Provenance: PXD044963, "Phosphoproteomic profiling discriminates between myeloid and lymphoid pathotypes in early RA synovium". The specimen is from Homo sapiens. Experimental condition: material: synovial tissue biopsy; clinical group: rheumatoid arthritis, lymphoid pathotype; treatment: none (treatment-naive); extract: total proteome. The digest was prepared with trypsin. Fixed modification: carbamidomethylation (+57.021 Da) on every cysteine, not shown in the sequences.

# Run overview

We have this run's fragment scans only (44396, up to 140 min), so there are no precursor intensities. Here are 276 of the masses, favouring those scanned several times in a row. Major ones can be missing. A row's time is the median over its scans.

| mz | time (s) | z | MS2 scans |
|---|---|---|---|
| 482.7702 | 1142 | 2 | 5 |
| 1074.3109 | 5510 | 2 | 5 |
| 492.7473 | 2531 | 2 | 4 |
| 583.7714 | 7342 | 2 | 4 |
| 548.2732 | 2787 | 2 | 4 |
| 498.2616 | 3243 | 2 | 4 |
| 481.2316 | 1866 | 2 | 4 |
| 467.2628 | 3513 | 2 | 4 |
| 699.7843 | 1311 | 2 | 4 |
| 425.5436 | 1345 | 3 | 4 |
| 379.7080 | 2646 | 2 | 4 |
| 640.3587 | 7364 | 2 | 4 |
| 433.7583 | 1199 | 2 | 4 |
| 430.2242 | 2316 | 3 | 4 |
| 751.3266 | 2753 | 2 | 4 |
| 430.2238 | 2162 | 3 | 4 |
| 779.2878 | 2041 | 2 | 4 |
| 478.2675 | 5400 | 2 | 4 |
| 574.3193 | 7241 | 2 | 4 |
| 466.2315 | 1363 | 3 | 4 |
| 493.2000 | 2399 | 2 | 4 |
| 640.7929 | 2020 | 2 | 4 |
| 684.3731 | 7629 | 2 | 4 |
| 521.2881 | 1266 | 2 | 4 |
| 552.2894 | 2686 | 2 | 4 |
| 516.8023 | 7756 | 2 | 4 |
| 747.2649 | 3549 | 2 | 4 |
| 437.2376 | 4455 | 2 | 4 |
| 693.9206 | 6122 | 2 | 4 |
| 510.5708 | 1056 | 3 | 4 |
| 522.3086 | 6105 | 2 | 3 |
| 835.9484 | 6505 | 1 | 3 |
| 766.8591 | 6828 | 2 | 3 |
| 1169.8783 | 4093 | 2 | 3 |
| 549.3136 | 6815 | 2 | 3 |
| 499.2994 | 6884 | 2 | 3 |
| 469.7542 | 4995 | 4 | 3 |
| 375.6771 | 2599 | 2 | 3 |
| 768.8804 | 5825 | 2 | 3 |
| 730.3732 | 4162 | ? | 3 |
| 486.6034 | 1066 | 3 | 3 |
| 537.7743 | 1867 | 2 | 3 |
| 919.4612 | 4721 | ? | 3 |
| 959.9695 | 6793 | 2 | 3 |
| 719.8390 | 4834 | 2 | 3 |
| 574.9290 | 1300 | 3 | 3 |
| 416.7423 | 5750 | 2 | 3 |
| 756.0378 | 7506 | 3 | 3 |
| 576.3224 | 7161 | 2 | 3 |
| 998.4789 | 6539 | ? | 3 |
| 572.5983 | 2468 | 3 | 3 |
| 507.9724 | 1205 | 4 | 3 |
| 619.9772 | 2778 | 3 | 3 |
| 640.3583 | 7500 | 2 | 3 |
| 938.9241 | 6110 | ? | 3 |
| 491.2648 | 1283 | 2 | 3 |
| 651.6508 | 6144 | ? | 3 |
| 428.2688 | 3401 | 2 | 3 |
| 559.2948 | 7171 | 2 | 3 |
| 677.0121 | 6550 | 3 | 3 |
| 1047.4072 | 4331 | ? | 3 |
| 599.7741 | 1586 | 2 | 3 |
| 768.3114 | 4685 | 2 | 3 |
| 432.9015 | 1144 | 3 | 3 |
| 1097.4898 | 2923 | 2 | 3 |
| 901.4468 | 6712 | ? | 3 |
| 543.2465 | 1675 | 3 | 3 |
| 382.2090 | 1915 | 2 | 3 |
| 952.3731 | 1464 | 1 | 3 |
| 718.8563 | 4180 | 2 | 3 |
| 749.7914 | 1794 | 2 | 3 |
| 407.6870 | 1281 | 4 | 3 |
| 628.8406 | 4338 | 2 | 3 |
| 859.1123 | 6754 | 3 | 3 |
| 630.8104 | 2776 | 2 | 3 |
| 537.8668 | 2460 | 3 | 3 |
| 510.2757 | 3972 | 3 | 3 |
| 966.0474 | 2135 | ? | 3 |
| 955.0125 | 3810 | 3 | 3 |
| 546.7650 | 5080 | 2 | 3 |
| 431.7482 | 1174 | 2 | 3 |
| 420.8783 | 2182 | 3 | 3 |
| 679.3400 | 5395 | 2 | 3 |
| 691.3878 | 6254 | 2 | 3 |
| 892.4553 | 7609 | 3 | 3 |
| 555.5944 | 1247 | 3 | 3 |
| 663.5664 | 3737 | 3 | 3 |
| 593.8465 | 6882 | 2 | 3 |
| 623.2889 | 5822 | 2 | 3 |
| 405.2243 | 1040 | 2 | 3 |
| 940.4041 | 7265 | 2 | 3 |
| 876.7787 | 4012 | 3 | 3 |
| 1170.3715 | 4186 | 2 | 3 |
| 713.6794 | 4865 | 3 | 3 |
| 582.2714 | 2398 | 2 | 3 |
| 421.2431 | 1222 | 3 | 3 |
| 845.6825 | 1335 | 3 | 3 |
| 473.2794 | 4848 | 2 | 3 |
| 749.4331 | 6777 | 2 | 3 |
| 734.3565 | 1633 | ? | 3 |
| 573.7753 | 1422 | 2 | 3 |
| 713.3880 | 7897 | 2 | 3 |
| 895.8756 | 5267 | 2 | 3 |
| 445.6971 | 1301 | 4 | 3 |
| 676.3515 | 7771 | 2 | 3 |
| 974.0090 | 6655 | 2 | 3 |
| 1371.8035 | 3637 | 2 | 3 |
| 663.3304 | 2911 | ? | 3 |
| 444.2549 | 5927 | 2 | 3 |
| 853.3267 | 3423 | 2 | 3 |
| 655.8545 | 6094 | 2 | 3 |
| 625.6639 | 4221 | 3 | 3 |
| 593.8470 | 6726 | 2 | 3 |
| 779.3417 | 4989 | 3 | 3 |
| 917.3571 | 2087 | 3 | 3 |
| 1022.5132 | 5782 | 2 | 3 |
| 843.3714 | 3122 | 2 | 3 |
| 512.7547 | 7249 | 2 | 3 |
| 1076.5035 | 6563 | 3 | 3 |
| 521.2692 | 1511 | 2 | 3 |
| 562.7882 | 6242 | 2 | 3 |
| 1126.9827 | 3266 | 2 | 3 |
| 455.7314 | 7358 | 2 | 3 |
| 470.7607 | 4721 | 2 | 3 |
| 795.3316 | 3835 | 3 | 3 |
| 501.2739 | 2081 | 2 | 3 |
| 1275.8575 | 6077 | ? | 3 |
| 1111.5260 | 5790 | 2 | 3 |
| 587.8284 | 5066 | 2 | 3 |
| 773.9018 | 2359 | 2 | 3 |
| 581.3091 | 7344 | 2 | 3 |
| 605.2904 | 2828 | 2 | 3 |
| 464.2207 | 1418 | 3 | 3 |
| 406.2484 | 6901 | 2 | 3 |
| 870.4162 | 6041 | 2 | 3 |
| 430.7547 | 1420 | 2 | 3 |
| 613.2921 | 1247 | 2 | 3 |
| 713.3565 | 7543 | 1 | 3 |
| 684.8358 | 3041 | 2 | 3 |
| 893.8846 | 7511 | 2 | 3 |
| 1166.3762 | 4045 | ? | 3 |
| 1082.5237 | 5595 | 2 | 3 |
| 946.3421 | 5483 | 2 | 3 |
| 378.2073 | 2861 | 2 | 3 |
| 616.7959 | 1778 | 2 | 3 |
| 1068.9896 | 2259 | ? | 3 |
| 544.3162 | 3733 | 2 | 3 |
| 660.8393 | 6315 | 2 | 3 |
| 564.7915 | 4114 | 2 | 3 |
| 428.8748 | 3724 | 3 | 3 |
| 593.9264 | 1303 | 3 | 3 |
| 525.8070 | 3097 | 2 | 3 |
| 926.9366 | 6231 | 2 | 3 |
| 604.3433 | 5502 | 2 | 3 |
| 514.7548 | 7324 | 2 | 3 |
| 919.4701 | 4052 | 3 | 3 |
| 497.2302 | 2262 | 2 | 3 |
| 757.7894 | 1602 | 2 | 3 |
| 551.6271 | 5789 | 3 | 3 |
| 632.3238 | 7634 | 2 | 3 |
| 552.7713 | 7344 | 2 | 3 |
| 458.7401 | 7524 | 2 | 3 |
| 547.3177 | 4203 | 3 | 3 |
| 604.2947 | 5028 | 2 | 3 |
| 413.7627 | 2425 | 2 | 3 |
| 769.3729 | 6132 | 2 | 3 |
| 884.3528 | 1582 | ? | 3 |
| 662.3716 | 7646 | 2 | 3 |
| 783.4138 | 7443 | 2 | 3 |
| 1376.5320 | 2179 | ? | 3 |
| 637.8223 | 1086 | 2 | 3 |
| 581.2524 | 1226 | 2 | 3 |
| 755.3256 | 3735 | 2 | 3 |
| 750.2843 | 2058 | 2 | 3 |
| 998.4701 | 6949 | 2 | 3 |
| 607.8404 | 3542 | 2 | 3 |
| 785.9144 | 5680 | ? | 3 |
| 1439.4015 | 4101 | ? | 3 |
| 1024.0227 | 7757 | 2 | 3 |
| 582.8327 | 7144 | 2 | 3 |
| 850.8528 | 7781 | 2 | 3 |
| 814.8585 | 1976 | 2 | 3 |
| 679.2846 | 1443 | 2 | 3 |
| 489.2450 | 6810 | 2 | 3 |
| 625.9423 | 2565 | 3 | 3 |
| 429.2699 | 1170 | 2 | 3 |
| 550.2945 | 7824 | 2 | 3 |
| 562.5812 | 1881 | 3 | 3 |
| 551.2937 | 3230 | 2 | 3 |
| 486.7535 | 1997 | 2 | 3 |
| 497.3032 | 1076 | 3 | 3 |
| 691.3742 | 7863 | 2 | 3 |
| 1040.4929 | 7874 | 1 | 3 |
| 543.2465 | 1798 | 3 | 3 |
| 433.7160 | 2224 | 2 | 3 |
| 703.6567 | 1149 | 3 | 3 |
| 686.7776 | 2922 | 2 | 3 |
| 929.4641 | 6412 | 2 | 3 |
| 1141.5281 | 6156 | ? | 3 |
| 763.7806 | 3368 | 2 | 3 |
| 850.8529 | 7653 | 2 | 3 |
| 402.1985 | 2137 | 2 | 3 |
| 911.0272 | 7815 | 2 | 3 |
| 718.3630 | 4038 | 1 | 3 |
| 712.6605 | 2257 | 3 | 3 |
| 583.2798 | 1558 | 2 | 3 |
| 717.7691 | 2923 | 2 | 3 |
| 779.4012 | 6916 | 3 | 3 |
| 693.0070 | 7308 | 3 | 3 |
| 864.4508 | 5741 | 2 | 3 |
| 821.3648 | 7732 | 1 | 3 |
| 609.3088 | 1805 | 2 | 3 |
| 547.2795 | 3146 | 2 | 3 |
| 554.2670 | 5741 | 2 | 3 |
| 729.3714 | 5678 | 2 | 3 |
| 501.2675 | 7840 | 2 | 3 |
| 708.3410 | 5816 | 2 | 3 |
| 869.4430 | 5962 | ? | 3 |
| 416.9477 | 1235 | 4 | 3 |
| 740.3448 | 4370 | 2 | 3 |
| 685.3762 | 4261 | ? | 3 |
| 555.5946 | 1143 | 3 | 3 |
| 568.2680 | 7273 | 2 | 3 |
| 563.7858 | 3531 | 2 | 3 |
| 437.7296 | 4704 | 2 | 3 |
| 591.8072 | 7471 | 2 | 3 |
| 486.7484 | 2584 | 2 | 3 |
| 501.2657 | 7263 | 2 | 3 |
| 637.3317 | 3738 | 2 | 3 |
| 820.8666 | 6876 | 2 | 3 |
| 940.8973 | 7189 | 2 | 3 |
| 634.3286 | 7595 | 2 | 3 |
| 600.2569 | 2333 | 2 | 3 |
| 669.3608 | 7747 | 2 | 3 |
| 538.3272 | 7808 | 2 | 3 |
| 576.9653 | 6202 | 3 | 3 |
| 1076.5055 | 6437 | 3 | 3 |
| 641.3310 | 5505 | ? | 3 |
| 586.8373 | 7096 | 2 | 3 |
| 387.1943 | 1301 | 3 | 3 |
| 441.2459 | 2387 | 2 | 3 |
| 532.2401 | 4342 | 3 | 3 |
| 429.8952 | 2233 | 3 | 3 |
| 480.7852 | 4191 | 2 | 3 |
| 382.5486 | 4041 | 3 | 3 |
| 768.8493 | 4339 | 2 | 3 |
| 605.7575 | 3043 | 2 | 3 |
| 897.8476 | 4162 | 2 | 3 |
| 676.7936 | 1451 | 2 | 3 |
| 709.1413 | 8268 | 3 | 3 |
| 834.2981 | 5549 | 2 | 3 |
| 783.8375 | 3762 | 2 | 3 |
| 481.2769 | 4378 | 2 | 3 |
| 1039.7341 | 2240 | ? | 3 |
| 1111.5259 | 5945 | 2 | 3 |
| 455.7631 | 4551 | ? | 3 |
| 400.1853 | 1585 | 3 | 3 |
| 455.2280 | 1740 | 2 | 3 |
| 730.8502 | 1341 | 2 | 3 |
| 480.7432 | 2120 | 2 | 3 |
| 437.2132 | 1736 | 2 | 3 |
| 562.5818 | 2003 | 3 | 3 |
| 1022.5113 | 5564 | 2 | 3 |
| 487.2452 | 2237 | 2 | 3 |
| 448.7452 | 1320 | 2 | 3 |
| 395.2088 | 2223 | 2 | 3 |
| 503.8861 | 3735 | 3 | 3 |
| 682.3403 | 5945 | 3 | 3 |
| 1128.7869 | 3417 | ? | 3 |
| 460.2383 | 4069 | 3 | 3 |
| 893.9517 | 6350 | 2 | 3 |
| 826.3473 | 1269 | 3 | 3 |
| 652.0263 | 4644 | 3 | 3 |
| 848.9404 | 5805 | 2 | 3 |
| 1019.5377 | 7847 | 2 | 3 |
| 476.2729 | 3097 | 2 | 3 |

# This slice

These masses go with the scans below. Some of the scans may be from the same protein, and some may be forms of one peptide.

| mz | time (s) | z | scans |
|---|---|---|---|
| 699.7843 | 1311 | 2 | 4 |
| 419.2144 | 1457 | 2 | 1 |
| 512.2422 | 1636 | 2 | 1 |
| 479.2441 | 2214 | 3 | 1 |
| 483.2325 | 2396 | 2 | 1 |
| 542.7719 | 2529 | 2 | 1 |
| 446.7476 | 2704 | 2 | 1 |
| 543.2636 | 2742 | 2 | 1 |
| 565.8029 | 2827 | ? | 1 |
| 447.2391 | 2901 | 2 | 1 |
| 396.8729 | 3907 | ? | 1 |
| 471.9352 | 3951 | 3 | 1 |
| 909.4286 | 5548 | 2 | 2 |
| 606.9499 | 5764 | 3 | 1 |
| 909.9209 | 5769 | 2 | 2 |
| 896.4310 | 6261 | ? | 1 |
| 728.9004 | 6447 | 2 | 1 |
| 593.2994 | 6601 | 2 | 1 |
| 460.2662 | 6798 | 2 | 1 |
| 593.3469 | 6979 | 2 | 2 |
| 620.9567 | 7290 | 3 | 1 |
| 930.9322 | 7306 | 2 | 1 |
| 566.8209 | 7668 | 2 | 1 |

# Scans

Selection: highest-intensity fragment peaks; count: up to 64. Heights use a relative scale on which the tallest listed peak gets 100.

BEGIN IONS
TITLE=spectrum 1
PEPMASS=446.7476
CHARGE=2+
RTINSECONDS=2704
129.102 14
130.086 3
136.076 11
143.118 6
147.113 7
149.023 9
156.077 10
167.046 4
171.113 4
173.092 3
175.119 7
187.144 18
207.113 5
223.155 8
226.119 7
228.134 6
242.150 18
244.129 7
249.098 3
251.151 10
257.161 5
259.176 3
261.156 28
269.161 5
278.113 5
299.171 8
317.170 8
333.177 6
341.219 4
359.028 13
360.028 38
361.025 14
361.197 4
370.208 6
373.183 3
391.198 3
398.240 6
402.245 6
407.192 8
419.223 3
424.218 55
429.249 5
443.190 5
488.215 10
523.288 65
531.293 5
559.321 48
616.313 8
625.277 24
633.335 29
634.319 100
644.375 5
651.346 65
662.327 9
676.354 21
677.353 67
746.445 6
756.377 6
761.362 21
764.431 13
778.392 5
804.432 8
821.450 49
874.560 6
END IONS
Fragment matches: y5-NH3+ 634.319; y4+ 523.288; y5+ 651.346; y3+ 424.218; y7+ 821.450; y2+ 261.156; b3+ 242.150; y1-H2O+ 129.102; y6+ 764.431; Y immonium 136.076; y3-NH3+ 407.192; y7-NH3+ 804.432; int GLQ 299.171; y2-NH3+ 244.129; y1+ 147.113; b4+ 370.208; int QV 228.134; int GL-CO 143.118; int GLQV 398.240; int YN 278.113; int GL 171.113; int LQV 341.219; y1-NH3+ 130.086; int QVY 391.198
Best candidate: AGLQVYNK (99%)

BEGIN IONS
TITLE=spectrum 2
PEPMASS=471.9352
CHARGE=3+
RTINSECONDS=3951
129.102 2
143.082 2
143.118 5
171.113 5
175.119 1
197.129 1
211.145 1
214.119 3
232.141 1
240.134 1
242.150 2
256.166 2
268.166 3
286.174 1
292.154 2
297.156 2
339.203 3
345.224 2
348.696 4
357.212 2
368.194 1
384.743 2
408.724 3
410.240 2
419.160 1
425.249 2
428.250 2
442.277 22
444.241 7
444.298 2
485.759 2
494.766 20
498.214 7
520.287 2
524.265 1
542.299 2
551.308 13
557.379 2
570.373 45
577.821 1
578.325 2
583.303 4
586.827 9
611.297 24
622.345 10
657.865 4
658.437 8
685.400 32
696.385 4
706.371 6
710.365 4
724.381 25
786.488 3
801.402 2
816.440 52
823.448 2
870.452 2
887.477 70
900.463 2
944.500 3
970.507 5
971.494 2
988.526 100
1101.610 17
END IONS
Fragment matches: y9+ 988.526; y8+ 887.477; y7+ 816.440; y5+ 570.373; y6+ 685.400; y4+ 442.277; y9++ 494.766; y10+ 1101.610; y10++ 551.308; y12++ 622.345; y11++ 586.827; y8++ 444.241; y9-H2O+ 970.507; b2+ 171.113; a2+ 143.118; y13++ 657.865; int AAA 214.119; y7++ 408.724; int PLG 268.166; y10-H2O++ 542.299; y9-H2O++ 485.759; y3+ 345.224; int AALT 357.212; y9-NH3+ 971.494; int AA 143.082; y8-NH3+ 870.452; y4-NH3+ 425.249; b3+ 242.150; int AAL 256.166; int ALT 286.174; int TAMD 419.160; y11-H2O++ 577.821; int PL 211.145; y1+ 175.119; y2+ 232.141
Best candidate: VAAALTAMDKPLGR (99%)

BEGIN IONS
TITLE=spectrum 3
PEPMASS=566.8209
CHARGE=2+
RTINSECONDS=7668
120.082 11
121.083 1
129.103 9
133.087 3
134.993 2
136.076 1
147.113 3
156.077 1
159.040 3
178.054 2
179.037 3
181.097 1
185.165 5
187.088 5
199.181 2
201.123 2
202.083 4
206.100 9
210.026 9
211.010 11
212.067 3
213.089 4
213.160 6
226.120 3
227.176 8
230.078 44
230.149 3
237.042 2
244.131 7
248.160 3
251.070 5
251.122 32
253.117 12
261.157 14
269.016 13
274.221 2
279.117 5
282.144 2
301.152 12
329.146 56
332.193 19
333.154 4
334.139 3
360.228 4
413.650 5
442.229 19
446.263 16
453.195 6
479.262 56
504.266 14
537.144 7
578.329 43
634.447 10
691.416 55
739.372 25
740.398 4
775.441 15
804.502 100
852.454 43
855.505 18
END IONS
Fragment matches: y7+ 804.502; y4+ 479.262; b3+ 329.146; y6+ 691.416; b2+ 230.078; y5+ 578.329; y3+ 332.193; b4+ 442.229; y2+ 261.157; a3+ 301.152; F immonium 120.082; y1-H2O+ 129.103; int LL 227.176; y2-NH3+ 244.131; int VL 213.160; int VL-CO 185.165; int FAN 333.154; int LVF 360.228; a2+ 202.083; b1+ 159.040; y1+ 147.113; b2-H2O+ 212.067; int LL-CO 199.181
Best candidate: [Carbamyl]-DAVLLVFANK (85%); alternatively none of these (15%)

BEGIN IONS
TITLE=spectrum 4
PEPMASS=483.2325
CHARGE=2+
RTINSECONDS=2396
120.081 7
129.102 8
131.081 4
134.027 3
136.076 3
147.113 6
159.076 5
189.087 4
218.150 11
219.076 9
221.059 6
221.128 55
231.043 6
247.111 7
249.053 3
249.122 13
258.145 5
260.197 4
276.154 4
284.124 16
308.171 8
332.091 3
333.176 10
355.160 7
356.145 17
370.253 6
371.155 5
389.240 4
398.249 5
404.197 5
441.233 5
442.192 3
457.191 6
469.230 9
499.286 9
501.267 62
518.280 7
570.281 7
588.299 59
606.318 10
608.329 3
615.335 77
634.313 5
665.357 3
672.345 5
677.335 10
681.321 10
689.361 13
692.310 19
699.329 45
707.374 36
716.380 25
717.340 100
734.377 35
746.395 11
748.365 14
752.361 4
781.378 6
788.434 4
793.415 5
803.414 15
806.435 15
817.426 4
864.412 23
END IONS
Fragment matches: y7+ 717.340; y5+ 501.267; y6+ 588.299; a2+ 221.128; y7-H2O+ 699.329; y8+ 864.412; int PAD 284.124; b2+ 249.122; y2+ 218.150; y3+ 333.176; y1-H2O+ 129.102; F immonium 120.081; int PADA 355.160; y1+ 147.113; int SPAD 371.155
Best candidate: TFESPADAK (99%)

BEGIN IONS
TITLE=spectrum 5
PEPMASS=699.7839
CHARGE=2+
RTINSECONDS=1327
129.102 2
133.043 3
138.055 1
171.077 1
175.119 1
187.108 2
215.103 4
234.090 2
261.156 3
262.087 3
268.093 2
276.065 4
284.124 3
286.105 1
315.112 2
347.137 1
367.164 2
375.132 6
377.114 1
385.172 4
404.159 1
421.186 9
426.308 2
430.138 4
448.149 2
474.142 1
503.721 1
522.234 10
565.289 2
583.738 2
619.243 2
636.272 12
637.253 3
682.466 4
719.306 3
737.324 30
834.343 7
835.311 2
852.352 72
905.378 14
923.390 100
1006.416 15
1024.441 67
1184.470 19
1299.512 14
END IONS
Fragment matches: y8+ 923.390; y7+ 852.352; y9+ 1024.441; y6+ 737.324; y10+ 1184.470; y9-H2O+ 1006.416; y8-H2O+ 905.378; y5+ 636.272; y4+ 522.234; y3+ 421.186; y7-H2O+ 834.343; b3+ 375.132; b2+ 215.103; int DC 276.065; int CT 262.087; y6-H2O+ 719.306; C(cam) immonium 133.043; y2+ 261.156; y10-H2O++ 583.738; y5-NH3+ 619.243; int DCTA 448.149; a2+ 187.108; int CT-CO 234.090; y1-H2O+ 129.102; y9-H2O++ 503.721; int DCT 377.114; a3+ 347.137; y3-NH3+ 404.159
Best candidate: VDCTAN[Deamidated]TNTCNK (98%)

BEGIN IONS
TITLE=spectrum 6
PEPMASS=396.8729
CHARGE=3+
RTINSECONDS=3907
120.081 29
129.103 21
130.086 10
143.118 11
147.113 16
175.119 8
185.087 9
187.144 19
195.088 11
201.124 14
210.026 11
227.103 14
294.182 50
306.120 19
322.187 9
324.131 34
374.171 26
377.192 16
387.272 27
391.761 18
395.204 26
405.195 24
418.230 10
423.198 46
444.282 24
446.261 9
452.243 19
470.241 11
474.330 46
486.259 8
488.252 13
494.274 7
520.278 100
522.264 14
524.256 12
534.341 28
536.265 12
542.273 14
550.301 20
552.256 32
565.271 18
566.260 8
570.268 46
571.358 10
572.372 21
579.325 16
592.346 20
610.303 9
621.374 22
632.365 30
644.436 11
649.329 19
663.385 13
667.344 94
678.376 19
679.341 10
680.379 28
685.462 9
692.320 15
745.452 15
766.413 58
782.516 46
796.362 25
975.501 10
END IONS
Fragment matches: y4+ 520.278; y5+ 667.344; y6+ 766.413; y2+ 294.182; b4+ 423.198; int EGH 324.131; F immonium 120.081; a4+ 395.204; int FPE 374.171; b4-H2O+ 405.195; y1-H2O+ 129.103; y7++ 452.243; y5-H2O+ 649.329; int EGH-H2O 306.120; y1+ 147.113; a2+ 201.124; b5+ 522.264; y9-H2O++ 536.265; y1-NH3+ 130.086; a5+ 494.274
Best candidate: VEGHVFPEFK (99%)

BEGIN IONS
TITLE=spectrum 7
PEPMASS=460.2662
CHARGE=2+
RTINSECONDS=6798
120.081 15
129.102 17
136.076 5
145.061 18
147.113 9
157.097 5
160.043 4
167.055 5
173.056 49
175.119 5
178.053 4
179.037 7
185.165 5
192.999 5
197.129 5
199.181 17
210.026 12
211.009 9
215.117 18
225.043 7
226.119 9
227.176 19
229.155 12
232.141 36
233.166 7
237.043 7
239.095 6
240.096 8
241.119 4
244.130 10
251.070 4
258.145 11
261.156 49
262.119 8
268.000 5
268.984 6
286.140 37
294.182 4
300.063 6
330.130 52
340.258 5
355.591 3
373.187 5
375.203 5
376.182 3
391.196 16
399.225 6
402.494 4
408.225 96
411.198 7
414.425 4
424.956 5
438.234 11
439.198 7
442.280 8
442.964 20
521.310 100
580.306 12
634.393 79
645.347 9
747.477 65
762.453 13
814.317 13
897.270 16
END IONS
Fragment matches: y4+ 521.310; y3+ 408.225; y5+ 634.393; y6+ 747.477; b1+ 173.056; y2+ 261.156; b2+ 286.140; int LL 227.176; a1+ 145.061; y1-H2O+ 129.102; int LL-CO 199.181; y3-NH3+ 391.196; F immonium 120.081; a2+ 258.145; y2-NH3+ 244.130; y1+ 147.113; int FN 262.119; b3+ 399.225; int IFN 375.203; int LLI 340.258
Best candidate: [Carbamyl]-ELLIFNK (90%)

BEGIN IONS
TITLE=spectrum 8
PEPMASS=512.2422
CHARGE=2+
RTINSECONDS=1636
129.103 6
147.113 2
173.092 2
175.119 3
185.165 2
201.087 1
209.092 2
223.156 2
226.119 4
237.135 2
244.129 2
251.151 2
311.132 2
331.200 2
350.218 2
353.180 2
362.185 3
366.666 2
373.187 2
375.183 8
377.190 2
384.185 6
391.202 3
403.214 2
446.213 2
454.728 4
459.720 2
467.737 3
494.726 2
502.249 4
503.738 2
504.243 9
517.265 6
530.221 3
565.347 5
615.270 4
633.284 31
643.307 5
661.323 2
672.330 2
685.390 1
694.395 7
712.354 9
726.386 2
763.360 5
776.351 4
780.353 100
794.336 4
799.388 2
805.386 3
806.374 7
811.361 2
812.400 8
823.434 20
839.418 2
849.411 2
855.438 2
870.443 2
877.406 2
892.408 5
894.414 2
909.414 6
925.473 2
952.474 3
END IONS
Fragment matches: y6+ 780.353; y5+ 633.284; y4+ 504.243; b2-H2O+ 226.119; y7++ 454.728; y5-H2O+ 615.270; b3+ 391.202; y1+ 175.119; b3-H2O+ 373.187; b2+ 244.129; y7-NH3++ 446.213; int EA-CO 173.092; int EA 201.087
Best candidate: N[Deamidated]KFEEAER (98%)

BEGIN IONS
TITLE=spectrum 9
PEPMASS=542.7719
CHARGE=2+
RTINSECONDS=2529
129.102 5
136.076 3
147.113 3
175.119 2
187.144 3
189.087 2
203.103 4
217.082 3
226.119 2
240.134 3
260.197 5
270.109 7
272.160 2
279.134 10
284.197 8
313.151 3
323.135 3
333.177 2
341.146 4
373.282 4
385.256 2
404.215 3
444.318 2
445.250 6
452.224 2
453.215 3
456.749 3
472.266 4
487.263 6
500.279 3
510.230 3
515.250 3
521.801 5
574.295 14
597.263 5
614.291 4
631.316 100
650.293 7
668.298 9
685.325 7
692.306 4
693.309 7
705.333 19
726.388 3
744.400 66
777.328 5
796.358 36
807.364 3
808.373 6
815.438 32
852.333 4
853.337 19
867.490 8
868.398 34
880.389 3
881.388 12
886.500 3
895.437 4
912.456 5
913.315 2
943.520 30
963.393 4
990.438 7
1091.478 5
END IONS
Fragment matches: y6+ 631.316; y7+ 744.400; y8+ 815.438; b3+ 270.109; y4+ 487.263; y6-NH3+ 614.291; b4+ 341.146; a4+ 313.151; b4-H2O+ 323.135; y7-H2O+ 726.388; y9++ 456.749; int GPA 226.119; y1+ 175.119; int ALS 272.160
Best candidate: DGPALSGPQSR (98%)

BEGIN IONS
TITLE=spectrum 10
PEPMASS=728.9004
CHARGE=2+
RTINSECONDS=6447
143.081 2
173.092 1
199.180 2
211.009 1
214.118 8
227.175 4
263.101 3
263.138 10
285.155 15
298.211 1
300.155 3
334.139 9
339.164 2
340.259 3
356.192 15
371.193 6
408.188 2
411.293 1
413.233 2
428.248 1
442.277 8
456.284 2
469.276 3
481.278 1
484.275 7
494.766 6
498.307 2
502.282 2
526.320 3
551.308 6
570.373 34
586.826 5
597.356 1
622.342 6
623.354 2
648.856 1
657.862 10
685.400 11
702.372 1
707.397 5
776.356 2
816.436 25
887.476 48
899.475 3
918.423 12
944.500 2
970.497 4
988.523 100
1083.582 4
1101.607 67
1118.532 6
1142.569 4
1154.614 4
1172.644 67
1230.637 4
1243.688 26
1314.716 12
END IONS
Relative to scan 2, the neutral mass is about 43.00 Da heavier. Shared peaks include that scan's y8+, y9+, y9++, y10+, y10++, y11++, y12++ and y13++. Shifted by that mass: scan 2's b2+ to 214.118, b3+ to 285.155.
Fragment matches: y9+ 988.523; y10+ 1101.607; y11+ 1172.644; y8+ 887.476; y5+ 570.373; y12+ 1243.688; y7+ 816.436; b3+ 285.155; b4+ 356.192; y13+ 1314.716; y6+ 685.400; y13++ 657.862; y4+ 442.277; b2+ 214.118; y10++ 551.308; y9++ 494.766; y12++ 622.342; y11++ 586.826; b5+ 469.276; b7-H2O+ 623.354; b1+ 143.081; y13-H2O++ 648.856; int TA 173.092
Best candidate: [Carbamyl]-VAAALTAMDKPLGR (80%); alternatively none of these (20%)

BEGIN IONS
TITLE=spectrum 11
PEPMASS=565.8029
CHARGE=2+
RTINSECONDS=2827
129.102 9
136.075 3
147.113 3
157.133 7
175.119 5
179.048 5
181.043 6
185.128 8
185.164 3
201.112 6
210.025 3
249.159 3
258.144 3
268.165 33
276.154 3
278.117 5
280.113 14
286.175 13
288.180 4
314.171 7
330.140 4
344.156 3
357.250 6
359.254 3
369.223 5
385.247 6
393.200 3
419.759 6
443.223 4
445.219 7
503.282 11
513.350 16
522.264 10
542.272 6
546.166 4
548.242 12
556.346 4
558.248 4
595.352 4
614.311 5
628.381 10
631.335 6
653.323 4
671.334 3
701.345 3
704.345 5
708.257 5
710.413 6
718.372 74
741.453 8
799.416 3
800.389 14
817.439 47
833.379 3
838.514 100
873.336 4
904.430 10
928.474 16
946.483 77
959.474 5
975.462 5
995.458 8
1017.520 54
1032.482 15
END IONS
Fragment matches: y8+ 946.483; y6+ 718.372; y9+ 1017.520; y7+ 817.439; y8-H2O+ 928.474; a3+ 286.175; y4+ 503.282; y1-H2O+ 129.102; b2+ 185.128; b3+ 314.171; a2+ 157.133; y5+ 631.335; y5-NH3+ 614.311; int SQNI 443.223; int SQN 330.140; y2-H2O+ 258.144; y2+ 276.154; y6-NH3+ 701.345; y1+ 147.113
Best candidate: LAEVSQNIEK (90%)

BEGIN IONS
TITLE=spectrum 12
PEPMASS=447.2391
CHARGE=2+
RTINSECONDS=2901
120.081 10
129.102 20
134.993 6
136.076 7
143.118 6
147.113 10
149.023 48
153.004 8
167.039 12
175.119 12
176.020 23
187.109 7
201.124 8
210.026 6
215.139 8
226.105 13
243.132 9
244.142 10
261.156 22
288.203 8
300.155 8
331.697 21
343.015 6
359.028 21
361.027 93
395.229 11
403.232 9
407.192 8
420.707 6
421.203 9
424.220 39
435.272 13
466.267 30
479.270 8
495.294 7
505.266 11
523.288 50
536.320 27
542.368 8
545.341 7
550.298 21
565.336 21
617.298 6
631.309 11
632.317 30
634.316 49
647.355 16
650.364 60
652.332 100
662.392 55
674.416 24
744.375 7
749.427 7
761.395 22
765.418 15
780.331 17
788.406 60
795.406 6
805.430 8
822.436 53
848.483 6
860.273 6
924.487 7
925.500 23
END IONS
Against scan 1, the neutral mass is about 0.98 Da heavier. Shared peaks include scan 1's y1+, y2+, y3+ and y4+. Shifted by that mass: that scan's y5+ to 652.332, y6+ to 765.418, y7+ to 822.436.
Fragment matches: y5+ 652.332; y7+ 822.436; y4+ 523.288; y3+ 424.220; y2+ 261.156; y1-H2O+ 129.102; y6+ 765.418; int LQ[Deamidated]VY 505.266; y1+ 147.113; int GLQ[Deamidated] 300.155; y3-NH3+ 407.192; Y immonium 136.076
Best candidate: AGLQ[Deamidated]VYNK (99%)

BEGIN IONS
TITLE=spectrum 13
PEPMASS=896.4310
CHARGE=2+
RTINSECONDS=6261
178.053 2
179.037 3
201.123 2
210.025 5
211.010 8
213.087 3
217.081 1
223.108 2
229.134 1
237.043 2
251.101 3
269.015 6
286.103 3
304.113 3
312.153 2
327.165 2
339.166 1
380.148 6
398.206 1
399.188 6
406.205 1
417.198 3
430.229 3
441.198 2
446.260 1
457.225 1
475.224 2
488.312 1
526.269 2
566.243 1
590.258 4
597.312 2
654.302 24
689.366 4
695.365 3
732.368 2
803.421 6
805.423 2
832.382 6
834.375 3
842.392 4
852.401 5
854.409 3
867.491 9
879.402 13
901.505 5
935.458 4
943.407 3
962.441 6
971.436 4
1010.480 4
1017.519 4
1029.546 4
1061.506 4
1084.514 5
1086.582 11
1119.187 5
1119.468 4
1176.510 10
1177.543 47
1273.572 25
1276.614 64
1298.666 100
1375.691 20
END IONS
Fragment matches: y11+ 1276.614; y10+ 1177.543; y12+ 1375.691; y7+ 803.421; b4-H2O+ 399.188; y9+ 1017.519; b9-H2O+ 971.436; b3-H2O+ 286.103; b4+ 417.198; b3+ 304.113; y6+ 732.368; b6-H2O+ 597.312; y4+ 488.312; b2+ 217.081
Best candidate: SESLVVCDVAEDLVEK (90%)

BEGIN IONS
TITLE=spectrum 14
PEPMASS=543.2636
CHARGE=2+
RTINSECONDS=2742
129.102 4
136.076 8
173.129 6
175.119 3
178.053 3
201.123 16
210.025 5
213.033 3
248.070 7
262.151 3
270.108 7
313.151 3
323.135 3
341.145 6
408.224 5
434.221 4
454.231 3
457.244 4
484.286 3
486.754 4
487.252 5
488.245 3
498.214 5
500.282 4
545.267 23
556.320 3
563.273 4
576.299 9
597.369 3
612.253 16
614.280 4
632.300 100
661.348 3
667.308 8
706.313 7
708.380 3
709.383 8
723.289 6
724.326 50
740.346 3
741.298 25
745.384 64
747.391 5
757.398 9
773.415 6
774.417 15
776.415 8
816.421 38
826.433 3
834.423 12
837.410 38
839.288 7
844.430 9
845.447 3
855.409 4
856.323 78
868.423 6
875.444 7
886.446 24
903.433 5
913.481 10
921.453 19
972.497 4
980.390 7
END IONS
Against scan 9, the neutral mass is about 0.98 Da heavier. Shared peaks include scan 9's b3+, b4+ and y1+. Shifted by that mass, divided by the ion's charge: scan 9's y4+ to 488.245, y6+ to 632.300, y7+ to 745.384, y8+ to 816.421, y9++ to 457.244.
Fragment matches: y6+ 632.300; y7+ 745.384; y8+ 816.421; y5+ 545.267; y9+ 913.481; b3+ 270.108; b4+ 341.145; y9++ 457.244; a4+ 313.151; y1+ 175.119; b5+ 454.231; y2+ 262.151; y4+ 488.245; b4-H2O+ 323.135
Best candidate: DGPALSGPQ[Deamidated]SR (95%)

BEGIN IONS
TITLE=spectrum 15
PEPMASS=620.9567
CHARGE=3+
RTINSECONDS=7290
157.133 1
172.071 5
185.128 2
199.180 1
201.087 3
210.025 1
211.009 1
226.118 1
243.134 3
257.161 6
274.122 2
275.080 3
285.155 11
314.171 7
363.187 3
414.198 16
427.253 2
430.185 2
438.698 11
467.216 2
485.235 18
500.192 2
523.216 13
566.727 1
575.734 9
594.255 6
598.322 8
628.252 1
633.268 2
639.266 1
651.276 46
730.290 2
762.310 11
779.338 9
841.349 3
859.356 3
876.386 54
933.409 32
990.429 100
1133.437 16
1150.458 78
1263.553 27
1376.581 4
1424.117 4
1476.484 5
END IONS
Fragment matches: y10+ 990.429; y11+ 1150.458; y8+ 876.386; y6+ 651.276; y9+ 933.409; y12+ 1263.553; b5+ 485.235; y11-NH3+ 1133.437; b4+ 414.198; y4+ 523.216; b3+ 285.155; y8++ 438.698; y7-NH3+ 762.310; y7+ 779.338; y11++ 575.734; b6+ 598.322; int ALE 314.171; a3+ 257.161; y5+ 594.255; b2+ 172.071; int CGG 275.080; int LE 243.134; y3+ 363.187; y8-NH3+ 859.356; int EA 201.087; y8-NH3++ 430.185; int LEAL 427.253; int AL 185.128; int LC 274.122; y6-H2O+ 633.268; int PQ 226.118; int AL-CO 157.133; y11-H2O++ 566.727
Best candidate: [Carbamyl]-GALEALLCGGPQGACSEK (80%); alternatively none of these (20%)

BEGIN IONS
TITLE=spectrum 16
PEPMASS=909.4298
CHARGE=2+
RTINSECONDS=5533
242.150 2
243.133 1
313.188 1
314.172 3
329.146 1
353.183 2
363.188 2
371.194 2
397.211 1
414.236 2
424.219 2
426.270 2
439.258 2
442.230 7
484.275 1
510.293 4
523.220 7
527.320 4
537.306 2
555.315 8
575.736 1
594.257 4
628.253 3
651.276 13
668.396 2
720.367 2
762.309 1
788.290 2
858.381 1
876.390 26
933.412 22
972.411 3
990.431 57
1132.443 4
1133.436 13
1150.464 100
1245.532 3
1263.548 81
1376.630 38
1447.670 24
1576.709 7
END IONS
Fragment matches: y11+ 1150.464; y12+ 1263.548; y10+ 990.431; y13+ 1376.630; y8+ 876.390; y14+ 1447.670; y9+ 933.412; y6+ 651.276; y11-NH3+ 1133.436; b6+ 555.315; y15+ 1576.709; y4+ 523.220; b5+ 442.230; y5+ 594.257; a6+ 527.320; int ALE 314.172; y12-H2O+ 1245.532; b5-H2O+ 424.219; b7+ 668.396; b3+ 242.150; a5+ 414.236; b6-H2O+ 537.306; b4+ 371.194; b4-H2O+ 353.183; y3+ 363.188; y11++ 575.736; y7-NH3+ 762.309; y8-H2O+ 858.381; int LE 243.133
Best candidate: GALEALLCGGPQGACSEK (99%)

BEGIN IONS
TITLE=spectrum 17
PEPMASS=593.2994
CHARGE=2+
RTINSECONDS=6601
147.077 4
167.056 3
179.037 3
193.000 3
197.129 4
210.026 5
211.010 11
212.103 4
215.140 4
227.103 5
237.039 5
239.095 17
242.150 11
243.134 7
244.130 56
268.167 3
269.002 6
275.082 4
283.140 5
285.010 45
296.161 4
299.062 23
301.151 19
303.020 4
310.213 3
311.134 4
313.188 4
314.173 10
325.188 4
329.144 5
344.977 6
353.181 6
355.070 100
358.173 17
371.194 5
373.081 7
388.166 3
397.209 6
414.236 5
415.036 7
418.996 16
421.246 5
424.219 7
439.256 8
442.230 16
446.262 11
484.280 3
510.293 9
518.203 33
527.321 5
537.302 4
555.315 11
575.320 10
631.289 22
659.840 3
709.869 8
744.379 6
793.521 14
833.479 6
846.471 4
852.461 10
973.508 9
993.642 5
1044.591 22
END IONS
Relative to scan 16, the neutral mass is about 632.26 Da lighter. Recurring here: scan 16's b3+, b4+, b5+ and b6+. Shifted by that mass: that scan's y8+ to 244.130 (y2+ here), y9+ to 301.151 (y3+ here), y10+ to 358.173 (y4+ here), y11+ to 518.203 (y5+ here), y12+ to 631.289 (y6+ here).
Fragment matches: y2+ 244.130; y5+ 518.203; y6+ 631.289; y3+ 301.151; y4+ 358.173; b5+ 442.230; b3+ 242.150; b6+ 555.315; int ALE 314.173; b5-H2O+ 424.219; b4-H2O+ 353.181; y7+ 744.379; a6+ 527.321; y2-NH3+ 227.103; b4+ 371.194; a5+ 414.236; y3-H2O+ 283.140; int GGP 212.103; int CGG 275.082; b6-H2O+ 537.302; y1+ 147.077; int ALE-H2O 296.161; int LCGG 388.166
Best candidate: GALEALLCGGPQ (99%)

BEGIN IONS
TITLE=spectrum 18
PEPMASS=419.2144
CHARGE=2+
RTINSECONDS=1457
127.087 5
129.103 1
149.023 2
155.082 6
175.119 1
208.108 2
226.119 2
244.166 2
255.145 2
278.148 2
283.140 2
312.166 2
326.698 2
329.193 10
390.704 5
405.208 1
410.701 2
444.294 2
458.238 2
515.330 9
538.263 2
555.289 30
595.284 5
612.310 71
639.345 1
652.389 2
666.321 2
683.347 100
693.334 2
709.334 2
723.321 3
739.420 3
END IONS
Fragment matches: y7+ 683.347; y6+ 612.310; y5+ 555.289; y3+ 329.193; b2+ 155.082; y8++ 390.704; a2+ 127.087; y6-NH3+ 595.284; b3+ 226.119; y4+ 458.238; y5-NH3+ 538.263; y7-NH3+ 666.321; b4+ 283.140; y5++ 278.148; precursor-NH3++ 410.701; y3-NH3+ 312.166; y2-NH3+ 255.145; b3-H2O+ 208.108; y1+ 175.119
Best candidate: GPAGPQ[Deamidated]GPR (99%)

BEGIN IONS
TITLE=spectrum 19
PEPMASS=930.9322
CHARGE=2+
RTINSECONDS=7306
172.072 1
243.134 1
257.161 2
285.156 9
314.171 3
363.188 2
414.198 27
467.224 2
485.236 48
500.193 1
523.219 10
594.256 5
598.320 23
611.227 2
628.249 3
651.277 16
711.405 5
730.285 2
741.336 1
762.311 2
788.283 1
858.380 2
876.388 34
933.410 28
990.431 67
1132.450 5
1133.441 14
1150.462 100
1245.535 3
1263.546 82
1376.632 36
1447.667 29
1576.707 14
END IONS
Against scan 16, the neutral mass is about 43.00 Da heavier. Shared peaks include that scan's y8+, y9+, y10+, y11+, y12+, y13+, y14+ and y15+. Moved by the same mass: scan 16's b3+ to 285.156, b4+ to 414.198, b5+ to 485.236, b6+ to 598.320, b7+ to 711.405.
Fragment matches: y11+ 1150.462; y12+ 1263.546; y10+ 990.431; b5+ 485.236; y13+ 1376.632; y8+ 876.388; y14+ 1447.667; y9+ 933.410; b4+ 414.198; b6+ 598.320; y6+ 651.277; y11-NH3+ 1133.441; y15+ 1576.707; y4+ 523.219; b3+ 285.156; b7+ 711.405; y11-H2O+ 1132.450; y5+ 594.256; int ALE 314.171; y12-H2O+ 1245.535; y8-H2O+ 858.380; a3+ 257.161; y3+ 363.188; y7-NH3+ 762.311; b5-H2O+ 467.224; int LE 243.134; b2+ 172.072
Best candidate: [Carbamyl]-GALEALLCGGPQGACSEK (75%); alternatively none of these (25%)

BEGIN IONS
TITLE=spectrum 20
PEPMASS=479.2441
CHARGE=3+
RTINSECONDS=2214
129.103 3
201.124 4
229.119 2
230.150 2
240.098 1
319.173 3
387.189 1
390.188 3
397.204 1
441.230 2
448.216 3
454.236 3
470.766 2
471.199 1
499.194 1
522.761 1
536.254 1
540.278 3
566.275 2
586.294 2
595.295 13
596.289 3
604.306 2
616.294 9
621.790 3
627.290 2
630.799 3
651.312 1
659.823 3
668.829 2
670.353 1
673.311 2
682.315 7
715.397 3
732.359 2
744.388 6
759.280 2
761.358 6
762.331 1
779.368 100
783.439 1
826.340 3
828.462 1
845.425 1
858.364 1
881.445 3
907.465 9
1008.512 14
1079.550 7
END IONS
Fragment matches: y7+ 779.368; y9+ 1008.512; y8+ 907.465; y10+ 1079.550; y6+ 682.315; y7-H2O+ 761.358; a2+ 201.124; y10++ 540.278; y12-H2O++ 659.823; y3+ 319.173; y8++ 454.236; y4+ 448.216; y7++ 390.188; y12++ 668.829; int TK 230.150; y11++ 604.306; b2+ 229.119
Best candidate: VEQATKPSFESGR (99%)

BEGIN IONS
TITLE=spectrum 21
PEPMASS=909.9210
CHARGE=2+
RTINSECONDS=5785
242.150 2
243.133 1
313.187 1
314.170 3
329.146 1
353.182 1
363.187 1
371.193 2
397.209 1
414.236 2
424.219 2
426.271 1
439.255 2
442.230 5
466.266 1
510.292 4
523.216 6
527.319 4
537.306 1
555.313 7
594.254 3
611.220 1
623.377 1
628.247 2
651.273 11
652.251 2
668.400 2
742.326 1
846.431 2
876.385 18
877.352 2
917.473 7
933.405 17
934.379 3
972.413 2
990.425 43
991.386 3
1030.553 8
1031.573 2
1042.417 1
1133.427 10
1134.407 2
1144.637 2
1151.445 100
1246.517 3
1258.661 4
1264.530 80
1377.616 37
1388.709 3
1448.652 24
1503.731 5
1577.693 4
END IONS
Fragment matches: -
Best candidate: unidentified

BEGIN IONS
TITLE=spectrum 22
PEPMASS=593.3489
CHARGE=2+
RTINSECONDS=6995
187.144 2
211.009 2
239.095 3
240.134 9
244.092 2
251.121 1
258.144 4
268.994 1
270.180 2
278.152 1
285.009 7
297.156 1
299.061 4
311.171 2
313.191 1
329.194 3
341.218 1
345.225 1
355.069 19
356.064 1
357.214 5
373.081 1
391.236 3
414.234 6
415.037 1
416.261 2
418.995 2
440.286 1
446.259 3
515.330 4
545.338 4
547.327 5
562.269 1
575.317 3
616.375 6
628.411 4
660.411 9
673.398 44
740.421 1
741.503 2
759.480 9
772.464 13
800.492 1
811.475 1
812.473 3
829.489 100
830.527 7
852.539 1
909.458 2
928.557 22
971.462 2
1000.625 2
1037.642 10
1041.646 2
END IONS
Fragment matches: y9+ 829.489; y7+ 673.398; y10+ 928.557; y8+ 772.464; b2-H2O+ 240.134; b4+ 414.234; y6+ 616.375; b3+ 357.214; y5+ 545.338; b2+ 258.144; int LVG 270.180; y11+ 1041.646; y9-H2O+ 811.475; y3+ 345.225
Best candidate: [Carbamyl]-TLVGVGASLGLR (90%)

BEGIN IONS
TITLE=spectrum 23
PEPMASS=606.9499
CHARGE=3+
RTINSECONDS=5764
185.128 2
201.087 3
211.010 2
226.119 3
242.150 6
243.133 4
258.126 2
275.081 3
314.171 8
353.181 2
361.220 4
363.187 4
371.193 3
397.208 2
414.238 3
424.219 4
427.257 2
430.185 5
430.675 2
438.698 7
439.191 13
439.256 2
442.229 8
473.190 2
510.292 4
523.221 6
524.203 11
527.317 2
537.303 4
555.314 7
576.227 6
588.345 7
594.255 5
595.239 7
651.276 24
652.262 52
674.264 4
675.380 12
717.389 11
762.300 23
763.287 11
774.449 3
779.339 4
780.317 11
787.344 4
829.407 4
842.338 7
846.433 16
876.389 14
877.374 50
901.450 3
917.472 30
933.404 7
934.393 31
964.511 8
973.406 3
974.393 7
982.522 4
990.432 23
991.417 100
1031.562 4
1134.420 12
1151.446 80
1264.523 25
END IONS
Against scan 16, the neutral mass is about 0.98 Da heavier. Recurring here: scan 16's b3+, b4+, b5+, b6+, y3+, y4+, y5+ and y6+. Shifted by that mass, divided by the ion's charge: that scan's y8+ to 877.374, y9+ to 934.393, y10+ to 991.417, y11+ to 1151.446, y11++ to 576.227.
Fragment matches: y10+ 991.417; y11+ 1151.446; y8+ 877.374; y9+ 934.393; y12+ 1264.523; y6+ 651.276; y8++ 439.191; y11-NH3+ 1134.420; y7+ 780.317; y7-NH3+ 763.287; int ALE 314.171; b5+ 442.229; y10-NH3+ 974.393; b6+ 555.314; y4+ 523.221; y11++ 576.227; b3+ 242.150; y8-H2O++ 430.185; y5+ 594.255; y3+ 363.187; b6-H2O+ 537.303; b5-H2O+ 424.219; int LE 243.133; int CGG 275.081; b4+ 371.193; y10-H2O+ 973.406; a5+ 414.238; int EA 201.087; int LEAL 427.257; a6+ 527.317; y8-NH3++ 430.675; int AL 185.128; b4-H2O+ 353.181
Best candidate: GALEALLCGGPQ[Deamidated]GACSEK (85%); alternatively none of these (15%)

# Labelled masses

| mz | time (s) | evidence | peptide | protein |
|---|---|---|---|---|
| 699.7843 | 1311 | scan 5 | VDCTAN[Deamidated]TNTCNK | PDIA3 |
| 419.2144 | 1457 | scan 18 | GPAGPQ[Deamidated]GPR | COL1A1 |
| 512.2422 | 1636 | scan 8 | N[Deamidated]KFEEAER | PRKCSH |
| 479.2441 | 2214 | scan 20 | VEQATKPSFESGR | RBMX |
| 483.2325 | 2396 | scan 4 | TFESPADAK | RBMX (or a close relative) |
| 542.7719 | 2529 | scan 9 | DGPALSGPQSR | TYMP |
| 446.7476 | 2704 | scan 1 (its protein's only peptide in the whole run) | AGLQVYNK | CD59 (rests on one peptide) |
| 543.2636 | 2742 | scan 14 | DGPALSGPQ[Deamidated]SR | TYMP |
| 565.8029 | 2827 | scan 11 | LAEVSQNIEK | FNBP1 |
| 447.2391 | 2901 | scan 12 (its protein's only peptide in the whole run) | AGLQ[Deamidated]VYNK | CD59 (rests on one peptide) |
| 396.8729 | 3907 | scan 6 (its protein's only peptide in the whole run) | VEGHVFPEFK | HGS (rests on one peptide) |
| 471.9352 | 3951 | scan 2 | VAAALTAMDKPLGR | TYMP |
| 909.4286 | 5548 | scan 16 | GALEALLCGGPQGACSEK | MZB1 |
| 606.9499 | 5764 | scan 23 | GALEALLCGGPQ[Deamidated]GACSEK | MZB1 |
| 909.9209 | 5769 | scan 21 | not assigned | - |
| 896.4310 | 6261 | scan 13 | SESLVVCDVAEDLVEK | GMFB |
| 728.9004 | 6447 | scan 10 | [Carbamyl]-VAAALTAMDKPLGR (uncertain) | TYMP, if the peptide is right |
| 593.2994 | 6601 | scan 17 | GALEALLCGGPQ | MZB1 |
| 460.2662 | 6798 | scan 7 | [Carbamyl]-ELLIFNK | PARP1 |
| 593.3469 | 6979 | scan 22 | [Carbamyl]-TLVGVGASLGLR | TYMP |
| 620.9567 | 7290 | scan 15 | [Carbamyl]-GALEALLCGGPQGACSEK (uncertain) | MZB1, if the peptide is right |
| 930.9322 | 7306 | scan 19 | [Carbamyl]-GALEALLCGGPQGACSEK (uncertain) | MZB1, if the peptide is right |
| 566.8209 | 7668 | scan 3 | [Carbamyl]-DAVLLVFANK | ARF1 (or a close relative) |

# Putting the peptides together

- Scans 2, 9, 14 and 22: 3 peptides of Thymidine phosphorylase (TYMP, P19971). These scans cover residues 254-279 and 443-453 of its 482 residues. Scan 10 may belong here too.
- Scans 4 and 20: 2 peptides of RNA-binding motif protein, X chromosome (RBMX, P38159). These scans cover residues 55-63 and 81-93 of its 391 residues. 1 of the peptides could also come from a close relative.
- Scans 16, 17 and 23: 2 peptides of Marginal zone B- and B1-cell-specific protein (MZB1, Q8WU39). These scans cover residues 164-181 of its 189 residues. Scans 15 and 19 may belong here too.